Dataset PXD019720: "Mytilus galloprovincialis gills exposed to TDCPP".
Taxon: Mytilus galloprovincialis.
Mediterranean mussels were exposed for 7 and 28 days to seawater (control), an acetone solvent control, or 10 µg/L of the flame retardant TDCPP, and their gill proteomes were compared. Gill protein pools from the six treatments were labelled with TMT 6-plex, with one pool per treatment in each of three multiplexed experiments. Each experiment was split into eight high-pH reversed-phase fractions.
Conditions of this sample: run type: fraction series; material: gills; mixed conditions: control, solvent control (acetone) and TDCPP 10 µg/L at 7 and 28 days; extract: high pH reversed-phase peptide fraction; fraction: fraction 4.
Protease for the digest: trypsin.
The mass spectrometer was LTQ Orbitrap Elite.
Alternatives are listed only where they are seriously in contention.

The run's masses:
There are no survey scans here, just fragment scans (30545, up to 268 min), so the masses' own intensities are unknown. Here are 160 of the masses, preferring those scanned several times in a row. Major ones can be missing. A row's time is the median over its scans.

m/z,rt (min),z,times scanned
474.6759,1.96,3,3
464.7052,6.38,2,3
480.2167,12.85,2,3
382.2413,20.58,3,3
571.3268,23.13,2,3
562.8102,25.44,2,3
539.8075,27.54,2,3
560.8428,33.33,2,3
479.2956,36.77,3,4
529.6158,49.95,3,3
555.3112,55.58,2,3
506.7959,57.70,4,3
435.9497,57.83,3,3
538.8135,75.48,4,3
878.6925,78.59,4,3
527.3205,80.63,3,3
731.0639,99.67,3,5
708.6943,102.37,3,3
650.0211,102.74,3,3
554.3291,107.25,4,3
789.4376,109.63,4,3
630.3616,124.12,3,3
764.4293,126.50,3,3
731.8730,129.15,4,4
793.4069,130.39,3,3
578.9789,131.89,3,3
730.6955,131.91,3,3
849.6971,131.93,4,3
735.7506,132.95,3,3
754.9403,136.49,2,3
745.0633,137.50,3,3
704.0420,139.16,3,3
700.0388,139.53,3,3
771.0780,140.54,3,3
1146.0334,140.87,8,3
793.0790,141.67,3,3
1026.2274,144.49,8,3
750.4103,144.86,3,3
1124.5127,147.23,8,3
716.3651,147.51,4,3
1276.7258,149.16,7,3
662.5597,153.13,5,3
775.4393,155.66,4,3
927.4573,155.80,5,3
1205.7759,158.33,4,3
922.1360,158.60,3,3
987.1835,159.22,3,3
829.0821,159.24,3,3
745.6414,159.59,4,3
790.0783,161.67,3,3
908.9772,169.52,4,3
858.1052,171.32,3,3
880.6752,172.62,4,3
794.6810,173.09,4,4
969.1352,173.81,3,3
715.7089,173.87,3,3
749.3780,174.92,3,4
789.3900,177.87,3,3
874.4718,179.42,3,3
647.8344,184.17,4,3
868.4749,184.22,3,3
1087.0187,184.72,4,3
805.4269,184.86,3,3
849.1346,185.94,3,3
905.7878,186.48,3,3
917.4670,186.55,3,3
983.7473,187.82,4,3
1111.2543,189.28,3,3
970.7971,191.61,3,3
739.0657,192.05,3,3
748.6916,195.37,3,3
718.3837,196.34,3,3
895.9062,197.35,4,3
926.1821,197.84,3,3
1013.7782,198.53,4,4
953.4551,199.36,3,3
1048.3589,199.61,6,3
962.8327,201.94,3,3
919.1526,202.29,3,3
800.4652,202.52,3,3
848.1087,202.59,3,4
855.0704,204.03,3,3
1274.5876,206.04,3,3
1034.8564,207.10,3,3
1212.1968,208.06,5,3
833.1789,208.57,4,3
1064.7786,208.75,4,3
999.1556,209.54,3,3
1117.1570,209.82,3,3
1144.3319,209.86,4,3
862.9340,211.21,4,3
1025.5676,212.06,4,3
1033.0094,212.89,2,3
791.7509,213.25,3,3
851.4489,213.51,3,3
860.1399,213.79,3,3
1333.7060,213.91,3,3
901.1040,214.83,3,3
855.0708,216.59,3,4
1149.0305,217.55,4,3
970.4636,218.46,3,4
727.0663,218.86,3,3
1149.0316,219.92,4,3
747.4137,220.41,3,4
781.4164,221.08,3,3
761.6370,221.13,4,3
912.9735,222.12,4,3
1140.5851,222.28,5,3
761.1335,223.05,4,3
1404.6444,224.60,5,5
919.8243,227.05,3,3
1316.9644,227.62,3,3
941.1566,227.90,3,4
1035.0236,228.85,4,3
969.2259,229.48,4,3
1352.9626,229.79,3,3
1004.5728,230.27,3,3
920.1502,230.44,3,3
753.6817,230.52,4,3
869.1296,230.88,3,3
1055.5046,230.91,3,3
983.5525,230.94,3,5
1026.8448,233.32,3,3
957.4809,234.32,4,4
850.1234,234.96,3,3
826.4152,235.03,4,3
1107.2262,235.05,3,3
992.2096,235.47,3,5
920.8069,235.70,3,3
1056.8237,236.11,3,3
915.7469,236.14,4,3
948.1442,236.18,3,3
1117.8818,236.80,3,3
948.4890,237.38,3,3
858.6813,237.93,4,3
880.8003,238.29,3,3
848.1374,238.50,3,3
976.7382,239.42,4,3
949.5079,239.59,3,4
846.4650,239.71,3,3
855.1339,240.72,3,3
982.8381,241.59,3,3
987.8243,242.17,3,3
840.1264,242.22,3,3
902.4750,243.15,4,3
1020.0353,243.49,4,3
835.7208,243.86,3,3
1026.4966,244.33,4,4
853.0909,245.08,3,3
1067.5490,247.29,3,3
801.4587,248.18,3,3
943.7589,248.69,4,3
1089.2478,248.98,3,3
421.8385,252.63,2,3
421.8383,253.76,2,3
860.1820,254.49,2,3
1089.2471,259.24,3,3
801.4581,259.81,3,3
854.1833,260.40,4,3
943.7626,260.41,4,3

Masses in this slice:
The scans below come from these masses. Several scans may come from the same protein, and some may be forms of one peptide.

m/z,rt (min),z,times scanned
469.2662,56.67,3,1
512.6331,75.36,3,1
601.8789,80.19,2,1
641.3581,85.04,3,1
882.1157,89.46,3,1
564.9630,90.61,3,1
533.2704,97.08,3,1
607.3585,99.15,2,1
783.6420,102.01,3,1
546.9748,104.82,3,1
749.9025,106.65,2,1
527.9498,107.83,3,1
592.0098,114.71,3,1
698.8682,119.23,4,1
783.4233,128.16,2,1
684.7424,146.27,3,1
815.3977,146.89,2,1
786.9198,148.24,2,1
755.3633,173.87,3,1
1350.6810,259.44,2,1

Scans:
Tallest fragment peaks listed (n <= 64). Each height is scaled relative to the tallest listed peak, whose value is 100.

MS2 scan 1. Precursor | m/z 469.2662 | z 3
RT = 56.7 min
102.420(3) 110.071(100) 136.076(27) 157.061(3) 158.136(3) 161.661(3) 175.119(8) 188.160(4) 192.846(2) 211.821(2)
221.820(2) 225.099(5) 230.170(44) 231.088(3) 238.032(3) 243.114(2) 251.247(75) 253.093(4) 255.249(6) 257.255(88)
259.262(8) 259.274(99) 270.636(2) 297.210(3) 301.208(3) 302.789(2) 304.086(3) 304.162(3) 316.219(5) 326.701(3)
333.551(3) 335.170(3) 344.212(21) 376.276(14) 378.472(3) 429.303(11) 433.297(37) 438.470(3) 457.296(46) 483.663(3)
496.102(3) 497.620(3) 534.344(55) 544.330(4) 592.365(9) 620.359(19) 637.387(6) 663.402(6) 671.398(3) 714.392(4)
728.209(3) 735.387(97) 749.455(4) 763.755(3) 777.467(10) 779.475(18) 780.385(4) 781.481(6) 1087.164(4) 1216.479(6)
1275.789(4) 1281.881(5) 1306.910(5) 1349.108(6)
Identified fragments: y(1)+ 376.276; y(2)+ 433.297; y(3)+ 534.344; y(4)+ 671.398; b(1)+ 344.212; b(2)+ 457.296; b(3)+ 620.359; b(4)+ 735.387; a(1)+ 316.219; a(2)+ 429.303; a(3)+ 592.365; internal-DH-CO 225.099; internal-DH 253.093; H immonium 110.071; Y immonium 136.076; tag ion 230.170
Best candidate: (+229.16)-NIYDHTGK(+229.16)
How sure: 99%
Protein: Putative C1q domain containing protein MgC1q44 (MgC1q44, F0V481)

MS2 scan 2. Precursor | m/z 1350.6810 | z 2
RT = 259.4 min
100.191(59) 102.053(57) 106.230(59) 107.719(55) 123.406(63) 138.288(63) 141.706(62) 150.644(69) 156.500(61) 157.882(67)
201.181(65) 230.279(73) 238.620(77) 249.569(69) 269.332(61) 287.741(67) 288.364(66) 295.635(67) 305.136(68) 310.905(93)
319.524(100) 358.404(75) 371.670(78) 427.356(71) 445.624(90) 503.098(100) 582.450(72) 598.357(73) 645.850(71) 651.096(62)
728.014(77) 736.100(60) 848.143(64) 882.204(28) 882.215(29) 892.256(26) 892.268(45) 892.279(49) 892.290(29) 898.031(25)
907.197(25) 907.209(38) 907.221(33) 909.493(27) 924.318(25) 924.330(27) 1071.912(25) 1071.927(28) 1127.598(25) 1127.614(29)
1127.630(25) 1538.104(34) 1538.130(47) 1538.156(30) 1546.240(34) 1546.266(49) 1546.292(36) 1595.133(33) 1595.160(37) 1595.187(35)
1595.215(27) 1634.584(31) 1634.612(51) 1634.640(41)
Identified fragments: none
Best candidate: no confident match

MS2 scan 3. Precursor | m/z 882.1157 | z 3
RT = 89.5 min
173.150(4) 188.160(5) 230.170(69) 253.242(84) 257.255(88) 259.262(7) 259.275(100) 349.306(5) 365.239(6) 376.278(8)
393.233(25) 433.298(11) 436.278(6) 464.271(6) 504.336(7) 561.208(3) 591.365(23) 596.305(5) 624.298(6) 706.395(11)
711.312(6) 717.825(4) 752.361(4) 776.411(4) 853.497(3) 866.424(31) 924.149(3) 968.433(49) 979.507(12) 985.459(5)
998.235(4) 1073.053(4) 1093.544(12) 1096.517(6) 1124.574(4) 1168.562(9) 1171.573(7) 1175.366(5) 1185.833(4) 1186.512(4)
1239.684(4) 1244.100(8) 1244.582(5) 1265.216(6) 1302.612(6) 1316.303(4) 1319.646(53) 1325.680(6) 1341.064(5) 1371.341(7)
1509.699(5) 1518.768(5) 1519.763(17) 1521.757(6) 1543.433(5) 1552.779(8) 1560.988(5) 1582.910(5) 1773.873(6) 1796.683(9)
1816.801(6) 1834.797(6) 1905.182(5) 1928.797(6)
Identified fragments: y(1)+ 376.278; y(2)+ 433.298; y(3)+ 504.336; y(4)+ 591.365; y(5)+ 706.395; y(6)+ 866.424; y(7)+ 979.507; y(8)+ 1093.544; y(10)+ 1319.646; b(1)+ 393.233; b(2)+ 464.271; b(3)+ 624.298; b(4)+ 752.361; b(6)+ 968.433; b(7)+ 1325.680; y(10)-NH3+ 1302.612; a(1)+ 365.239; a(2)+ 436.278; a(3)+ 596.305; tag ion 230.170
Best candidate: (+229.16)-YAC(+57.02)QTDK(+229.16)PENIC(+57.02)DSAGK(+229.16)
How sure: 99%
Protein: Uncharacterized protein (MGAL_10B054671, A0A8B6E647)

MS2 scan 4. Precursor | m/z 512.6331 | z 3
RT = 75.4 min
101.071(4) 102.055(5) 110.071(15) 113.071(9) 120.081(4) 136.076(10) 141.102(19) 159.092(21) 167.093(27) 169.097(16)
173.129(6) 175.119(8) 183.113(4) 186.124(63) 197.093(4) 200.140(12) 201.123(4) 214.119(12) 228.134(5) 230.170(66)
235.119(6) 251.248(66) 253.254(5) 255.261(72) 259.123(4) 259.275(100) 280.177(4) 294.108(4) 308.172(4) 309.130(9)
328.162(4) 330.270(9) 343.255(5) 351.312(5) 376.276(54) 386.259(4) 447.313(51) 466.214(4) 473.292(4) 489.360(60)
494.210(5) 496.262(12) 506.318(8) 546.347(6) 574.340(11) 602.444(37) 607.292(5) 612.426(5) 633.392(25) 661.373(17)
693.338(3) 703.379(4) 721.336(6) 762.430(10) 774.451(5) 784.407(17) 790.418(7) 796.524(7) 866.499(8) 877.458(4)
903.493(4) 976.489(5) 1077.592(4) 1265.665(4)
Identified fragments: y(1)+ 376.276; y(2)+ 447.313; y(3)+ 633.392; y(4)+ 762.430; y(5)+ 877.458; b(2)+ 201.123; b(5)+ 774.451; b(6)+ 903.493; y(8)-NH3++ 703.379; b(2)-H2O+ 183.113; a(2)+ 173.129; E immonium 102.055; W immonium 159.092; tag ion 230.170
Best candidate: LSTK(+229.16)DEWAK(+229.16)
How sure: 99%
Protein: VWFA domain-containing protein (MGAL_10B022924, A0A8B6HIP6)

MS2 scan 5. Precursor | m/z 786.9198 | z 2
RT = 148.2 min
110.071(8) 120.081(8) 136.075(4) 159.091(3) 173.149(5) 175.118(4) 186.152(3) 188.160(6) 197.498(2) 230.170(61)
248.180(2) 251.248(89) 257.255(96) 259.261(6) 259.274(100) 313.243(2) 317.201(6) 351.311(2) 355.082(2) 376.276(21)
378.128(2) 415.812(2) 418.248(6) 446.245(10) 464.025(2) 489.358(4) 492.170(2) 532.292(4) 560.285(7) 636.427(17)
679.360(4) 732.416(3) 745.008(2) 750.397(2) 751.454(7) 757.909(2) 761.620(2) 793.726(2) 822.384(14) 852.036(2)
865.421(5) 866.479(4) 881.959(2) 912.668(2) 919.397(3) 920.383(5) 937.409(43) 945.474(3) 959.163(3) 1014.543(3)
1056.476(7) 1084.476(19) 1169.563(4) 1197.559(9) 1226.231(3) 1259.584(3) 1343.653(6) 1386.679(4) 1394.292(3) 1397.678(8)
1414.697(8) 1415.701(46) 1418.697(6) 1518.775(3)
Identified fragments: y(1)+ 376.276; y(2)+ 489.358; y(3)+ 636.427; y(4)+ 751.454; y(5)+ 866.479; b(1)+ 317.201; b(2)+ 446.245; b(3)+ 560.285; b(5)+ 822.384; b(6)+ 937.409; b(7)+ 1084.476; b(8)+ 1197.559; b(6)-H2O+ 919.397; b(6)-NH3+ 920.383; a(2)+ 418.248; a(3)+ 532.292; a(7)+ 1056.476; a(8)+ 1169.563; internal-FDD 378.128; internal-NFDD 492.170; F immonium 120.081; tag ion 230.170
Best candidate: (+229.16)-SENFDDFLK(+229.16)
How sure: 99%
Protein: Cellular retinoic acid-binding protein 2 (MGAL_10B058514, A0A8B6GYX2)

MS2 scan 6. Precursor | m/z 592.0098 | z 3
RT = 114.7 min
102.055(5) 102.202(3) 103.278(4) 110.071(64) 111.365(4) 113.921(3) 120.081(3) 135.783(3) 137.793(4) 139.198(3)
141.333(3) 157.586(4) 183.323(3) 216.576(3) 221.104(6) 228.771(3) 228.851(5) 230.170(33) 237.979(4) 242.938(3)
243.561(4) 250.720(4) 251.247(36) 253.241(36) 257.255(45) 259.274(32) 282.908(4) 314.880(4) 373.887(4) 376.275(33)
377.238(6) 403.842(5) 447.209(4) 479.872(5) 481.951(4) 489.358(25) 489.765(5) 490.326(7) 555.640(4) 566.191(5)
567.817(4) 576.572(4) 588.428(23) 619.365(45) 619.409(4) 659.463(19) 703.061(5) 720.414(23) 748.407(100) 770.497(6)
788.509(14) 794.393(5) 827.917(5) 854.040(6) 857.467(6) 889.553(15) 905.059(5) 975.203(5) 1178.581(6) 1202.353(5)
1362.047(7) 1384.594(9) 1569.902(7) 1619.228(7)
Identified fragments: y(1)+ 376.275; y(2)+ 489.358; y(3)+ 588.428; y(4)+ 659.463; y(5)+ 788.509; y(6)+ 889.553; b(1)+ 377.238; b(2)+ 490.326; b(3)+ 619.365; b(4)+ 748.407; y(5)-H2O+ 770.497; a(4)+ 720.414; E immonium 102.055; H immonium 110.071; F immonium 120.081; tag ion 230.170
Best candidate: (+229.16)-FIEEHTEAVLK(+229.16)
How sure: 99%
Protein: BTB domain-containing protein (MGAL_10B075018, A0A8B6CHR8)

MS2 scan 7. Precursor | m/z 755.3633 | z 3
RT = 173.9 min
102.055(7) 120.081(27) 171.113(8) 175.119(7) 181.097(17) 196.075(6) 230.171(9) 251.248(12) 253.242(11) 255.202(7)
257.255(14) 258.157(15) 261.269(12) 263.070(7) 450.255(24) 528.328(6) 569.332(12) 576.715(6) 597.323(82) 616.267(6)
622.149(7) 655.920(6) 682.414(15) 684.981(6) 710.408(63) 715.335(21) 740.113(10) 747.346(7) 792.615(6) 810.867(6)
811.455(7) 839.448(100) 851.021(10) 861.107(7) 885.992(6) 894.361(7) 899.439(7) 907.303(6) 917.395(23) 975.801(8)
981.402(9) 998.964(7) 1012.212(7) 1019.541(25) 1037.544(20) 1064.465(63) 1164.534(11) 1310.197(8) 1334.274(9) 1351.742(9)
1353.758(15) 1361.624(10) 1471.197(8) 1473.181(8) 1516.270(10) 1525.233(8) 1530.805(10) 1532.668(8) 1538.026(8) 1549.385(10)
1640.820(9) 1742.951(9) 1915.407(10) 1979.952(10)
Identified fragments: y(1)+ 175.119; y(7)+ 894.361; y(8)+ 981.402; b(2)+ 450.255; b(3)+ 597.323; b(4)+ 710.408; b(5)+ 839.448; b(7)+ 1037.544; y(2)-CH4SO+ 258.157; y(5)-CH4SO+ 616.267; y(6)-CH4SO+ 715.335; y(8)-CH4SO+ 917.395; y(9)-CH4SO+ 1064.465; y(12)-CH4SO+ 1361.624; b(7)-H2O+ 1019.541; a(3)+ 569.332; a(4)+ 682.414; a(5)+ 811.455; internal-DM(+15.99) 263.070; E immonium 102.055; F immonium 120.081; tag ion 230.171
Best candidate: (+229.16)-GYFIEPTVFSDVNEDM(+15.99)R
How sure: 99%
Protein: Omega-crystallin (MGAL_10B023521, A0A8B6GKQ4)

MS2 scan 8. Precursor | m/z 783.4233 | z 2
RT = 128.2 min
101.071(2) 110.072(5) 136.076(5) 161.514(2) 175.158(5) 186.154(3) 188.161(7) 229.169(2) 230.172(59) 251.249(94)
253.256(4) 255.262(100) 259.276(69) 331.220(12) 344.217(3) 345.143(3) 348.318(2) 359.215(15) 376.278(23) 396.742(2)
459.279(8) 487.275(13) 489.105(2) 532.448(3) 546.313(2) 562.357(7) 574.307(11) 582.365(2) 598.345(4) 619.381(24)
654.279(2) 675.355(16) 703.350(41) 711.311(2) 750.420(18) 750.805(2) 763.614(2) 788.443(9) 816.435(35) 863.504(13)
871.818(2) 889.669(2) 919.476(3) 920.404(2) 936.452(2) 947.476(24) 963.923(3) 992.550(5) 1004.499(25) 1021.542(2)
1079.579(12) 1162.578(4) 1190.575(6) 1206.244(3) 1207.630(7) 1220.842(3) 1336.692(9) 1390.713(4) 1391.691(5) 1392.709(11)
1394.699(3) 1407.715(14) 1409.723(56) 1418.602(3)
Identified fragments: y(1)+ 376.278; y(2)+ 562.357; y(3)+ 619.381; y(4)+ 750.420; y(5)+ 863.504; y(6)+ 992.550; y(7)+ 1079.579; b(1)+ 359.215; b(2)+ 487.275; b(3)+ 574.307; b(4)+ 703.350; b(5)+ 816.435; b(6)+ 947.476; b(7)+ 1004.499; b(8)+ 1190.575; a(1)+ 331.220; a(2)+ 459.279; a(3)+ 546.313; a(4)+ 675.355; a(5)+ 788.443; a(6)+ 919.476; a(8)+ 1162.578; internal-QSE 345.143; Q immonium 101.071; tag ion 230.172
Best candidate: (+229.16)-EQSELMGWK(+229.16)
How sure: 99%
Protein: Uncharacterized protein (MGAL_10B012457, A0A8B6BGR1)

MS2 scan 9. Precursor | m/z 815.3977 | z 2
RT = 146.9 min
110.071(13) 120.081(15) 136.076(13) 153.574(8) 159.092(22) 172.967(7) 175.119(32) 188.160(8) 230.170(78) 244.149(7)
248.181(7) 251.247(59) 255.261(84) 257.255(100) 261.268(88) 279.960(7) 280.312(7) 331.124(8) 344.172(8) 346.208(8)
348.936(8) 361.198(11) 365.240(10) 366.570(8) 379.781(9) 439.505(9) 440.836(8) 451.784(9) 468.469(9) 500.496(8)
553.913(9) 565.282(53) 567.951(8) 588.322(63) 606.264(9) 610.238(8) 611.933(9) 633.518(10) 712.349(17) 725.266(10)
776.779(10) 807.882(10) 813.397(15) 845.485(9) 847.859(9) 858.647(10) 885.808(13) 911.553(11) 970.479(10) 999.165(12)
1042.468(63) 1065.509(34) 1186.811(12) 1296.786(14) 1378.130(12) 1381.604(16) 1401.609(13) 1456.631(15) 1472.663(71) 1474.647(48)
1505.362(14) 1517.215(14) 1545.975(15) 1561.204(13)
Identified fragments: y(1)+ 175.119; y(2)+ 361.198; y(4)+ 588.322; y(8)+ 1065.509; b(3)+ 565.282; b(4)+ 712.349; b(5)+ 813.397; b(7)+ 1042.468; y(2)-NH3+ 344.172; a(1)+ 365.240; internal-TND 331.124; F immonium 120.081; Y immonium 136.076; W immonium 159.092; tag ion 230.170
Best candidate: (+229.16)-YGDFTNDINWR
How sure: 80%
Protein: a variant or close relative of VWFA domain-containing protein (MGAL_10B022924, A0A8B6HIP6), if the peptide is right

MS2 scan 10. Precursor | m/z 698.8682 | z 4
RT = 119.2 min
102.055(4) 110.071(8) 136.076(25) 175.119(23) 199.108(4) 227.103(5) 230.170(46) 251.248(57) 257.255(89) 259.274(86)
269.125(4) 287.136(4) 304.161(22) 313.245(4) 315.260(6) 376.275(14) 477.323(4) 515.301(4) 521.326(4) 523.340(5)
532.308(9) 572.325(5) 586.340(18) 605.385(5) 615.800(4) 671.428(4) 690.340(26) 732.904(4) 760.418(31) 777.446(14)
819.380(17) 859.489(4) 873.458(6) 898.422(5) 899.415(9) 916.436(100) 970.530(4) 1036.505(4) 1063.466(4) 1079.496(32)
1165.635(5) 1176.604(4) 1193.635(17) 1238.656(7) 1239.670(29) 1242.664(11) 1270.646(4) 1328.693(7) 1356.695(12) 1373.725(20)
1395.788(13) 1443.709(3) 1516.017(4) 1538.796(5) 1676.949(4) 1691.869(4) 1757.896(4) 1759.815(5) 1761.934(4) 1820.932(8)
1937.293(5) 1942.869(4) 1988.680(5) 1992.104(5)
Identified fragments: y(1)+ 175.119; y(2)+ 304.161; y(6)+ 690.340; y(7)+ 819.380; y(8)+ 916.436; y(9)+ 1079.496; b(4)+ 777.446; b(8)+ 1193.635; b(9)+ 1356.695; b(18)+++ 873.458; y(2)-NH3+ 287.136; y(8)-H2O+ 898.422; y(8)-NH3+ 899.415; b(2)-NH3+ 532.308; b(4)-NH3+ 760.418; b(5)-NH3+ 859.489; b(8)-NH3+ 1176.604; a(8)+ 1165.635; E immonium 102.055; Y immonium 136.076; tag ion 230.170
Best candidate: (+229.16)-YRLDVTSEYK(+229.16)YPEGSLEER
How sure: 99%
Protein: protein-glutamine gamma-glutamyltransferase (MGAL_10B067886, A0A8B6FD26)

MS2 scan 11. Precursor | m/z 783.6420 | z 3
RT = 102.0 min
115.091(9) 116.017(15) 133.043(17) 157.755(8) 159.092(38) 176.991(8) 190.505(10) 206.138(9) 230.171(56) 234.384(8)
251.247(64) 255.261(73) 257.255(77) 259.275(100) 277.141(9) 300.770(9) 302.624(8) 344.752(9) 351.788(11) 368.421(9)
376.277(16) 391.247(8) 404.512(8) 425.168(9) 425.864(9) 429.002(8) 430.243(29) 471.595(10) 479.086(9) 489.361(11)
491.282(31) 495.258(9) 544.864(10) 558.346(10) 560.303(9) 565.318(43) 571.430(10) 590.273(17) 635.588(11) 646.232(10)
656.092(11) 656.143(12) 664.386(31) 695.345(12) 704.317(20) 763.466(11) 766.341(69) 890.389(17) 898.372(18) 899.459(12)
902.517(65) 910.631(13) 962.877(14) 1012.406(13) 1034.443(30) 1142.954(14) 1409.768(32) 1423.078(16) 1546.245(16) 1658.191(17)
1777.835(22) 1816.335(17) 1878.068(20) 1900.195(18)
Identified fragments: y(4)+ 430.243; y(5)+ 590.273; y(6)+ 704.317; y(7)+ 890.389; y(9)+ 1034.443; b(2)+ 491.282; b(4)+ 766.341; C(cam) immonium 133.043; W immonium 159.092; tag ion 230.171
Best candidate: (+229.16)-FNC(+57.02)DC(+57.02)NC(+57.02)DGSWNC(+57.02)PASR
How sure: 90%
Protein: Uncharacterized protein (MGAL_10B054671, A0A8B6E647)

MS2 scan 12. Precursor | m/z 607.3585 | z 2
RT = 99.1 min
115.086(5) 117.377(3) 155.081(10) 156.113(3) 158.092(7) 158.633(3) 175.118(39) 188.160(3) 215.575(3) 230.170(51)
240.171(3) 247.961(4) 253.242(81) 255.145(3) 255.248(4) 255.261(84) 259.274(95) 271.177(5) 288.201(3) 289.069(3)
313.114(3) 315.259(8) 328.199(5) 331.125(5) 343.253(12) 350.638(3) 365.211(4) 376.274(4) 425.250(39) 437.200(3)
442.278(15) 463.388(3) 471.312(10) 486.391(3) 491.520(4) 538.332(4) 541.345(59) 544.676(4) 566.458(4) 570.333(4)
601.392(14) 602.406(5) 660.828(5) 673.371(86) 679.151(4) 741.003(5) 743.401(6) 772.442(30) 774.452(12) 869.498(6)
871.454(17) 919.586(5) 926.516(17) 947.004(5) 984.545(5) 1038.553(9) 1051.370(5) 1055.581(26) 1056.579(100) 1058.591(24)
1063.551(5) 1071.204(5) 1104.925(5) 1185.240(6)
Identified fragments: y(1)+ 175.118; y(2)+ 288.201; y(4)+ 442.278; y(5)+ 541.345; y(5)++ 271.177; y(7)+ 743.401; y(8)+ 871.454; b(1)+ 343.253; b(2)+ 471.312; b(4)+ 673.371; b(5)+ 772.442; b(6)+ 869.498; b(7)+ 926.516; y(1)-NH3+ 158.092; y(3)-NH3+ 328.199; y(4)-NH3+ 425.250; a(1)+ 315.259; internal-QSD-H2O 313.114; internal-QSD 331.125; tag ion 230.170
Best candidate: (+229.16)-LQSDVPGIR
How sure: 99%
Protein: VWFA domain-containing protein (MGAL_10B022924, A0A8B6HIP6)

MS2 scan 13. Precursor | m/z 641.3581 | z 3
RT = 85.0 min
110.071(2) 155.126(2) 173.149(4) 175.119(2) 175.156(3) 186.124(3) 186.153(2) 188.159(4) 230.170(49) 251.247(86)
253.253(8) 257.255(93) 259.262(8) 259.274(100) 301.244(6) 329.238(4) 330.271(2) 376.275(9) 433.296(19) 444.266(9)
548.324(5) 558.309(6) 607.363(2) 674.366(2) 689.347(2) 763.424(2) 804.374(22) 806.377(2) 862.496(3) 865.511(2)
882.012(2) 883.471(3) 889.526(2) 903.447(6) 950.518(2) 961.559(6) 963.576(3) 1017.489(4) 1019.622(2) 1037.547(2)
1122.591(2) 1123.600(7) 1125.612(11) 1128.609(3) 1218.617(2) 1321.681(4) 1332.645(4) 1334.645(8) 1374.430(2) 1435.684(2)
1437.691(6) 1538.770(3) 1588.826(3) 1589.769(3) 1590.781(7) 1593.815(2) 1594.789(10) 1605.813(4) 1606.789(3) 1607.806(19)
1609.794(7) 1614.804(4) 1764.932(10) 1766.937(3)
Identified fragments: y(1)+ 376.275; y(2)+ 433.296; y(3)+ 548.324; y(5)+ 1019.622; y(10)+ 1593.815; b(1)+ 329.238; b(2)+ 444.266; b(3)+ 558.309; b(4)+ 689.347; b(5)+ 804.374; b(6)+ 903.447; b(7)+ 1017.489; y(8)-NH3++ 674.366; a(1)+ 301.244; tag ion 230.170
Best candidate: (+229.16)-VDNMDVNK(+229.16)DGK(+229.16)
How sure: 99%
Protein: Calmodulin (MGAL_10B047774, A0A8B6HRY0)

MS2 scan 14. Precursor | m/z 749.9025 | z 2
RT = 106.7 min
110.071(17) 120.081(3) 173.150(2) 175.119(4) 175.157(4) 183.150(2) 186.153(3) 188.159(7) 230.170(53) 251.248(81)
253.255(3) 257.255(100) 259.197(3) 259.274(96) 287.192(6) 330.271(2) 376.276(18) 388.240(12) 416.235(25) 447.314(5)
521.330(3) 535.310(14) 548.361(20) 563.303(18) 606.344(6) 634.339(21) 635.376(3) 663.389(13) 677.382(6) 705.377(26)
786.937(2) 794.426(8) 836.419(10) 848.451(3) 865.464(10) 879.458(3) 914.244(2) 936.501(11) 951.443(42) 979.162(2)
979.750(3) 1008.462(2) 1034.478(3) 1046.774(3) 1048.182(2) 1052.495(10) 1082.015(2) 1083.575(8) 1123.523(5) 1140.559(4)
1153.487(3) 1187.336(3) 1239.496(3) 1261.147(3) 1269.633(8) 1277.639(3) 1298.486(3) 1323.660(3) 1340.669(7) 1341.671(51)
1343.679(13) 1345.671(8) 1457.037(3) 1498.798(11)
Identified fragments: y(1)+ 376.276; y(2)+ 447.314; y(3)+ 548.361; y(4)+ 663.389; y(5)+ 794.426; y(6)+ 865.464; y(7)+ 936.501; y(8)+ 1083.575; b(1)+ 287.192; b(2)+ 416.235; b(3)+ 563.303; b(4)+ 634.339; b(5)+ 705.377; b(6)+ 836.419; b(7)+ 951.443; b(8)+ 1052.495; b(9)+ 1123.523; b(8)-H2O+ 1034.478; a(1)+ 259.197; a(2)+ 388.240; a(3)+ 535.310; a(4)+ 606.344; a(5)+ 677.382; prec+ 1498.798; F immonium 120.081; tag ion 230.170
Best candidate: (+229.16)-GEFAAMDTAK(+229.16)
How sure: 99%
Protein: Calmodulin (MGAL_10B047774, A0A8B6HRY0)

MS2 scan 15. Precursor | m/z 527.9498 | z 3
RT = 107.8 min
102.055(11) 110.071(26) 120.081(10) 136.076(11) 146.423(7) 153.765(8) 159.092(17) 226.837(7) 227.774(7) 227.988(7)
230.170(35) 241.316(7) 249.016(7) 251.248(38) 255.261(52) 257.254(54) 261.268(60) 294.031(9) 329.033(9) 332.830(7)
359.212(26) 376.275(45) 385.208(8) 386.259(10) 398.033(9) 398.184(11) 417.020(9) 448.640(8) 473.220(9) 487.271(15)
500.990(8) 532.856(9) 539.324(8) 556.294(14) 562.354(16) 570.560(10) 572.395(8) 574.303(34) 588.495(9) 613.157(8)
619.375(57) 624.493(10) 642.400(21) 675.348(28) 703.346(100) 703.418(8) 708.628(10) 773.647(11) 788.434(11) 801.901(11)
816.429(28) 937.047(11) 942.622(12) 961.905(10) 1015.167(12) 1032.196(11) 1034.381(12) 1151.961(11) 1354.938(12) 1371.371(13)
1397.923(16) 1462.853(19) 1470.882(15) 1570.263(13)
Compared with scan 8, this peptide measures about 16.00 Da heavier. The peaks in common include scan 8's b(1)+, b(2)+, b(3)+, b(4)+, b(5)+, y(1)+, y(2)+ and y(3)+.
Identified fragments: y(1)+ 376.275; y(2)+ 562.354; y(3)+ 619.375; b(1)+ 359.212; b(2)+ 487.271; b(3)+ 574.303; b(4)+ 703.346; b(5)+ 816.429; b(3)-H2O+ 556.294; a(4)+ 675.348; a(5)+ 788.434; E immonium 102.055; W immonium 159.092; tag ion 230.170
Best candidate: (+229.16)-EQSELM(+15.99)GWK(+229.16)
How sure: 99%
Protein: Uncharacterized protein (MGAL_10B012457, A0A8B6BGR1)

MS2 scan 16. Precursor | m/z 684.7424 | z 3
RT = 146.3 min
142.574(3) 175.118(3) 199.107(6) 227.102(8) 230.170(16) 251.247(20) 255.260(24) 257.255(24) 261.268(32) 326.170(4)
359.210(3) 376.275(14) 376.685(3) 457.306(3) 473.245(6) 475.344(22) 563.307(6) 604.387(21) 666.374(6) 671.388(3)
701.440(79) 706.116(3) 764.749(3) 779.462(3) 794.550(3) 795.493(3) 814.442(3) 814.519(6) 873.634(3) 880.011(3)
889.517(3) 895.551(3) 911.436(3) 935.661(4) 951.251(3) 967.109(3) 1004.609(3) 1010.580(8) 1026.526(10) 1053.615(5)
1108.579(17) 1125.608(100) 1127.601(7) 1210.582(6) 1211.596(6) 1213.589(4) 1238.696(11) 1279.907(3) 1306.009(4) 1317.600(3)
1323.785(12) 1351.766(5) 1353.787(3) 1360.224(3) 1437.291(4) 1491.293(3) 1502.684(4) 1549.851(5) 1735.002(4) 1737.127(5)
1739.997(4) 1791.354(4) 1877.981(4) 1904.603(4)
Identified fragments: y(1)+ 376.275; y(2)+ 475.344; y(3)+ 604.387; y(4)+ 701.440; y(5)+ 814.519; b(2)+ 457.306; b(6)+ 895.551; b(7)+ 1010.580; b(8)+ 1125.608; b(8)++ 563.307; b(9)+ 1238.696; b(10)+ 1351.766; y(13)-NH3+ 1735.002; b(4)-NH3+ 666.374; b(5)-NH3+ 779.462; b(8)-NH3+ 1108.579; a(10)+ 1323.785; internal-PE-CO 199.107; internal-PE 227.102; internal-PEV 326.170; tag ion 230.170
Best candidate: (+229.16)-ARPEIVDDILPEVK(+229.16)
How sure: 99%
Protein: Ig-like domain-containing protein (MGAL_10B033391, A0A8B6F4R8)

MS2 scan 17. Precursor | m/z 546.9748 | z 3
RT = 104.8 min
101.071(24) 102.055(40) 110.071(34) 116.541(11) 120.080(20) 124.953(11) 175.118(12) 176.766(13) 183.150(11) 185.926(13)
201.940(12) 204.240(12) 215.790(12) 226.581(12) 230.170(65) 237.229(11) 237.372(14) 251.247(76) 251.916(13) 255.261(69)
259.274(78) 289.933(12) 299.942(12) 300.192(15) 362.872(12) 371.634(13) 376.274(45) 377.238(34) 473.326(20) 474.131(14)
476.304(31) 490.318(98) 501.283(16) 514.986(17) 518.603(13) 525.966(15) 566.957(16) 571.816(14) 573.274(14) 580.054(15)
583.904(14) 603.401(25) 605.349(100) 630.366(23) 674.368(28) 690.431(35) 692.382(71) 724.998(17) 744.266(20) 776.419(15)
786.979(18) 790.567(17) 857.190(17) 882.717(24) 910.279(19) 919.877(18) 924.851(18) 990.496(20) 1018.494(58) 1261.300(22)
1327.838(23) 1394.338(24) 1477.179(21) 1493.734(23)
Identified fragments: y(1)+ 376.274; y(2)+ 490.318; y(3)+ 603.401; y(4)+ 690.431; b(1)+ 377.238; b(2)+ 476.304; b(3)+ 605.349; b(4)+ 692.382; b(4)-H2O+ 674.368; b(7)-H2O+ 1018.494; Q immonium 101.071; E immonium 102.055; F immonium 120.080; tag ion 230.170
Best candidate: (+229.16)-FVESQESLNK(+229.16)
How sure: 99%
Protein: Prefoldin alpha subunit (MGAL_10B011075, A0A8B6E471)

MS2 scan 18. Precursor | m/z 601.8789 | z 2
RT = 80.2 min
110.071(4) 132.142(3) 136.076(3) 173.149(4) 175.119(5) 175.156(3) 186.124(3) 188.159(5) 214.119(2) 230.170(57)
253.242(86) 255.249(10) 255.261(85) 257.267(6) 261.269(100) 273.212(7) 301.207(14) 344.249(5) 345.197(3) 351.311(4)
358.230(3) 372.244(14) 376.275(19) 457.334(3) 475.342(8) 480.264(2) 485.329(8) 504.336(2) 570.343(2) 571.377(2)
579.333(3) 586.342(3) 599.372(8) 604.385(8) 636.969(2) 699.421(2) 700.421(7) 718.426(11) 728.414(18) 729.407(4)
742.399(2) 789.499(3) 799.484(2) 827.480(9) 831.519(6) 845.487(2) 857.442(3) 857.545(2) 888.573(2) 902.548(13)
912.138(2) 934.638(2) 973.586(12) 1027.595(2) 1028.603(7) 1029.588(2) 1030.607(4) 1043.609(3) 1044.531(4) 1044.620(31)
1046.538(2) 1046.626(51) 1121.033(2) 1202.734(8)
Identified fragments: y(1)+ 376.275; y(2)+ 475.342; y(3)+ 604.385; y(4)+ 718.426; y(5)+ 831.519; y(6)+ 902.548; b(1)+ 301.207; b(2)+ 372.244; b(3)+ 485.329; b(4)+ 599.372; b(5)+ 728.414; b(6)+ 827.480; y(4)-H2O+ 700.421; a(1)+ 273.212; a(2)+ 344.249; a(3)+ 457.334; a(4)+ 571.377; a(6)+ 799.484; tag ion 230.170
Best candidate: (+229.16)-AALNEVK(+229.16)
How sure: 99%
Protein: VWFA domain-containing protein (MGAL_10B022924, A0A8B6HIP6)

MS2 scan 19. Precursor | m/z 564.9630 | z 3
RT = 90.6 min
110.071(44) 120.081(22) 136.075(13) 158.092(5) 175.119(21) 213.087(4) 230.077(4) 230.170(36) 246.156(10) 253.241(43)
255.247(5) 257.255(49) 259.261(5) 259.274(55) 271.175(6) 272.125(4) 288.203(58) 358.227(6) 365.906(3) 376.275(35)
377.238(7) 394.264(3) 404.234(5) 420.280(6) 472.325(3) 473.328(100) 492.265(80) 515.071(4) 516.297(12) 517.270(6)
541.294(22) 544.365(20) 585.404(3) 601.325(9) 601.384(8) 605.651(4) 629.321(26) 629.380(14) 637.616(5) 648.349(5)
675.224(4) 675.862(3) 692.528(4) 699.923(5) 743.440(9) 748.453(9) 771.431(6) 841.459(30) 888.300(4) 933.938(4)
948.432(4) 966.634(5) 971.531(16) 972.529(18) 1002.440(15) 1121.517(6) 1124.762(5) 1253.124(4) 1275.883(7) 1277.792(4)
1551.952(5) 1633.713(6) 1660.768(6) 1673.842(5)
Identified fragments: y(1)+ 376.275; y(2)+ 473.328; y(3)+ 544.365; y(5)+ 748.453; b(1)+ 377.238; b(2)+ 492.265; b(3)+ 629.321; b(7)+ 1002.440; a(3)+ 601.325; H immonium 110.071; F immonium 120.081; tag ion 230.170
Best candidate: (+229.16)-FDHSNDGFAPK(+229.16)
How sure: 99%
Protein: Calmodulin (MGAL_10B047774, A0A8B6HRY0)

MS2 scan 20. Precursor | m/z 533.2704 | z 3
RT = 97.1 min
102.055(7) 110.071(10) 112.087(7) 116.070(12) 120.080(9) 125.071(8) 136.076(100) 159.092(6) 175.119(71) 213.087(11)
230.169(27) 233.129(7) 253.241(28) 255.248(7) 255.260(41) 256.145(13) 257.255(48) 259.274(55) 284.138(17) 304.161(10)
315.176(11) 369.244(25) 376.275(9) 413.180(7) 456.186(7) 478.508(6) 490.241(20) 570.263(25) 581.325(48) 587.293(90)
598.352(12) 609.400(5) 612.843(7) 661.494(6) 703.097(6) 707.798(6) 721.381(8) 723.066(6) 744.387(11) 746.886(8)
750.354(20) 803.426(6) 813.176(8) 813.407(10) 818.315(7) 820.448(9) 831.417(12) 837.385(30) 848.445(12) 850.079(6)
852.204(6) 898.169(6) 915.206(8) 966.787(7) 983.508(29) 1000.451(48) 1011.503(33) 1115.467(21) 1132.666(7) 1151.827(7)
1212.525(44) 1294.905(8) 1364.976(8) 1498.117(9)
Identified fragments: y(1)+ 175.119; y(2)+ 304.161; y(3)+ 490.241; y(4)+ 587.293; y(5)+ 750.354; y(6)+ 837.385; y(7)+ 1000.451; y(8)+ 1115.467; y(9)+ 1212.525; b(3)+ 598.352; b(5)+ 848.445; b(6)+ 1011.503; y(4)-NH3+ 570.263; b(3)-NH3+ 581.325; b(4)-NH3+ 744.387; b(5)-NH3+ 831.417; a(5)+ 820.448; a(6)+ 983.508; internal-PD 213.087; internal-PW-CO 256.145; internal-PW 284.138; internal-PWE 413.180; E immonium 102.055; R-NH3 immonium 112.087; Y immonium 136.076; W immonium 159.092; tag ion 230.169
Best candidate: (+229.16)-RPDYSYPWER
How sure: 99%
Protein: protein-glutamine gamma-glutamyltransferase (MGAL_10B067886, A0A8B6FD26)

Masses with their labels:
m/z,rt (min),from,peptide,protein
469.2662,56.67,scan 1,(+229.16)-NIYDHTGK(+229.16),MgC1q44
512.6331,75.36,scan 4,LSTK(+229.16)DEWAK(+229.16),VWFA domain-containing protein (A0A8B6HIP6)
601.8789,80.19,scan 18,(+229.16)-AALNEVK(+229.16),VWFA domain-containing protein (A0A8B6HIP6)
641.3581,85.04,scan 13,(+229.16)-VDNMDVNK(+229.16)DGK(+229.16),Calmodulin (A0A8B6HRY0)
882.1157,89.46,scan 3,(+229.16)-YAC(+57.02)QTDK(+229.16)PENIC(+57.02)DSAGK(+229.16),Uncharacterized protein (A0A8B6E647)
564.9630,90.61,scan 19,(+229.16)-FDHSNDGFAPK(+229.16),Calmodulin (A0A8B6HRY0)
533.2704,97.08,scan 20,(+229.16)-RPDYSYPWER,protein-glutamine gamma-glutamyltransferase (A0A8B6FD26)
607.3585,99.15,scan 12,(+229.16)-LQSDVPGIR,VWFA domain-containing protein (A0A8B6HIP6)
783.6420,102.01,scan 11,(+229.16)-FNC(+57.02)DC(+57.02)NC(+57.02)DGSWNC(+57.02)PASR,Uncharacterized protein (A0A8B6E647)
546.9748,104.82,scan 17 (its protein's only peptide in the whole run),(+229.16)-FVESQESLNK(+229.16),Prefoldin alpha subunit (A0A8B6E471) (rests on one peptide)
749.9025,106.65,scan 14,(+229.16)-GEFAAMDTAK(+229.16),Calmodulin (A0A8B6HRY0)
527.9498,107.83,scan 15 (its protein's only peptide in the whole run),(+229.16)-EQSELM(+15.99)GWK(+229.16),Uncharacterized protein (A0A8B6BGR1) (rests on one peptide)
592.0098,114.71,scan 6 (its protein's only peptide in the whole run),(+229.16)-FIEEHTEAVLK(+229.16),BTB domain-containing protein (A0A8B6CHR8) (rests on one peptide)
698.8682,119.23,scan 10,(+229.16)-YRLDVTSEYK(+229.16)YPEGSLEER,protein-glutamine gamma-glutamyltransferase (A0A8B6FD26)
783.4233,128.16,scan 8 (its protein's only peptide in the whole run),(+229.16)-EQSELMGWK(+229.16),Uncharacterized protein (A0A8B6BGR1) (rests on one peptide)
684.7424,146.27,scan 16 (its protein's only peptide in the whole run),(+229.16)-ARPEIVDDILPEVK(+229.16),Ig-like domain-containing protein (A0A8B6F4R8) (rests on one peptide)
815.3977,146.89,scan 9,(+229.16)-YGDFTNDINWR (uncertain),"a variant or close relative of VWFA domain-containing protein (A0A8B6HIP6), if the peptide is right"
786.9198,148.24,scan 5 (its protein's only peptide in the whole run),(+229.16)-SENFDDFLK(+229.16),Cellular retinoic acid-binding protein 2 (A0A8B6GYX2) (rests on one peptide)
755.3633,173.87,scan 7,(+229.16)-GYFIEPTVFSDVNEDM(+15.99)R,Omega-crystallin (A0A8B6GKQ4)
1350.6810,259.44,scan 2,not assigned,-

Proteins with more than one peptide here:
- Scans 3 and 11: 2 peptides of Uncharacterized protein (MGAL_10B054671, A0A8B6E647). These scans cover residues 1156-1172 and 1595-1611 of its 2322 residues.
- Scans 4, 12 and 18: 3 peptides of VWFA domain-containing protein (MGAL_10B022924, A0A8B6HIP6). These scans cover residues 200-206, 216-224 and 562-570 of its 691 residues. Scan 9 may belong here too.
- Scans 10 and 20: 2 peptides of protein-glutamine gamma-glutamyltransferase (MGAL_10B067886, A0A8B6FD26). These scans cover residues 70-79 and 581-599 of its 1000 residues.
- Scans 13, 14 and 19: 3 peptides of Calmodulin (MGAL_10B047774, A0A8B6HRY0). These scans cover residues 24-33, 101-111 and 133-143 of its 160 residues.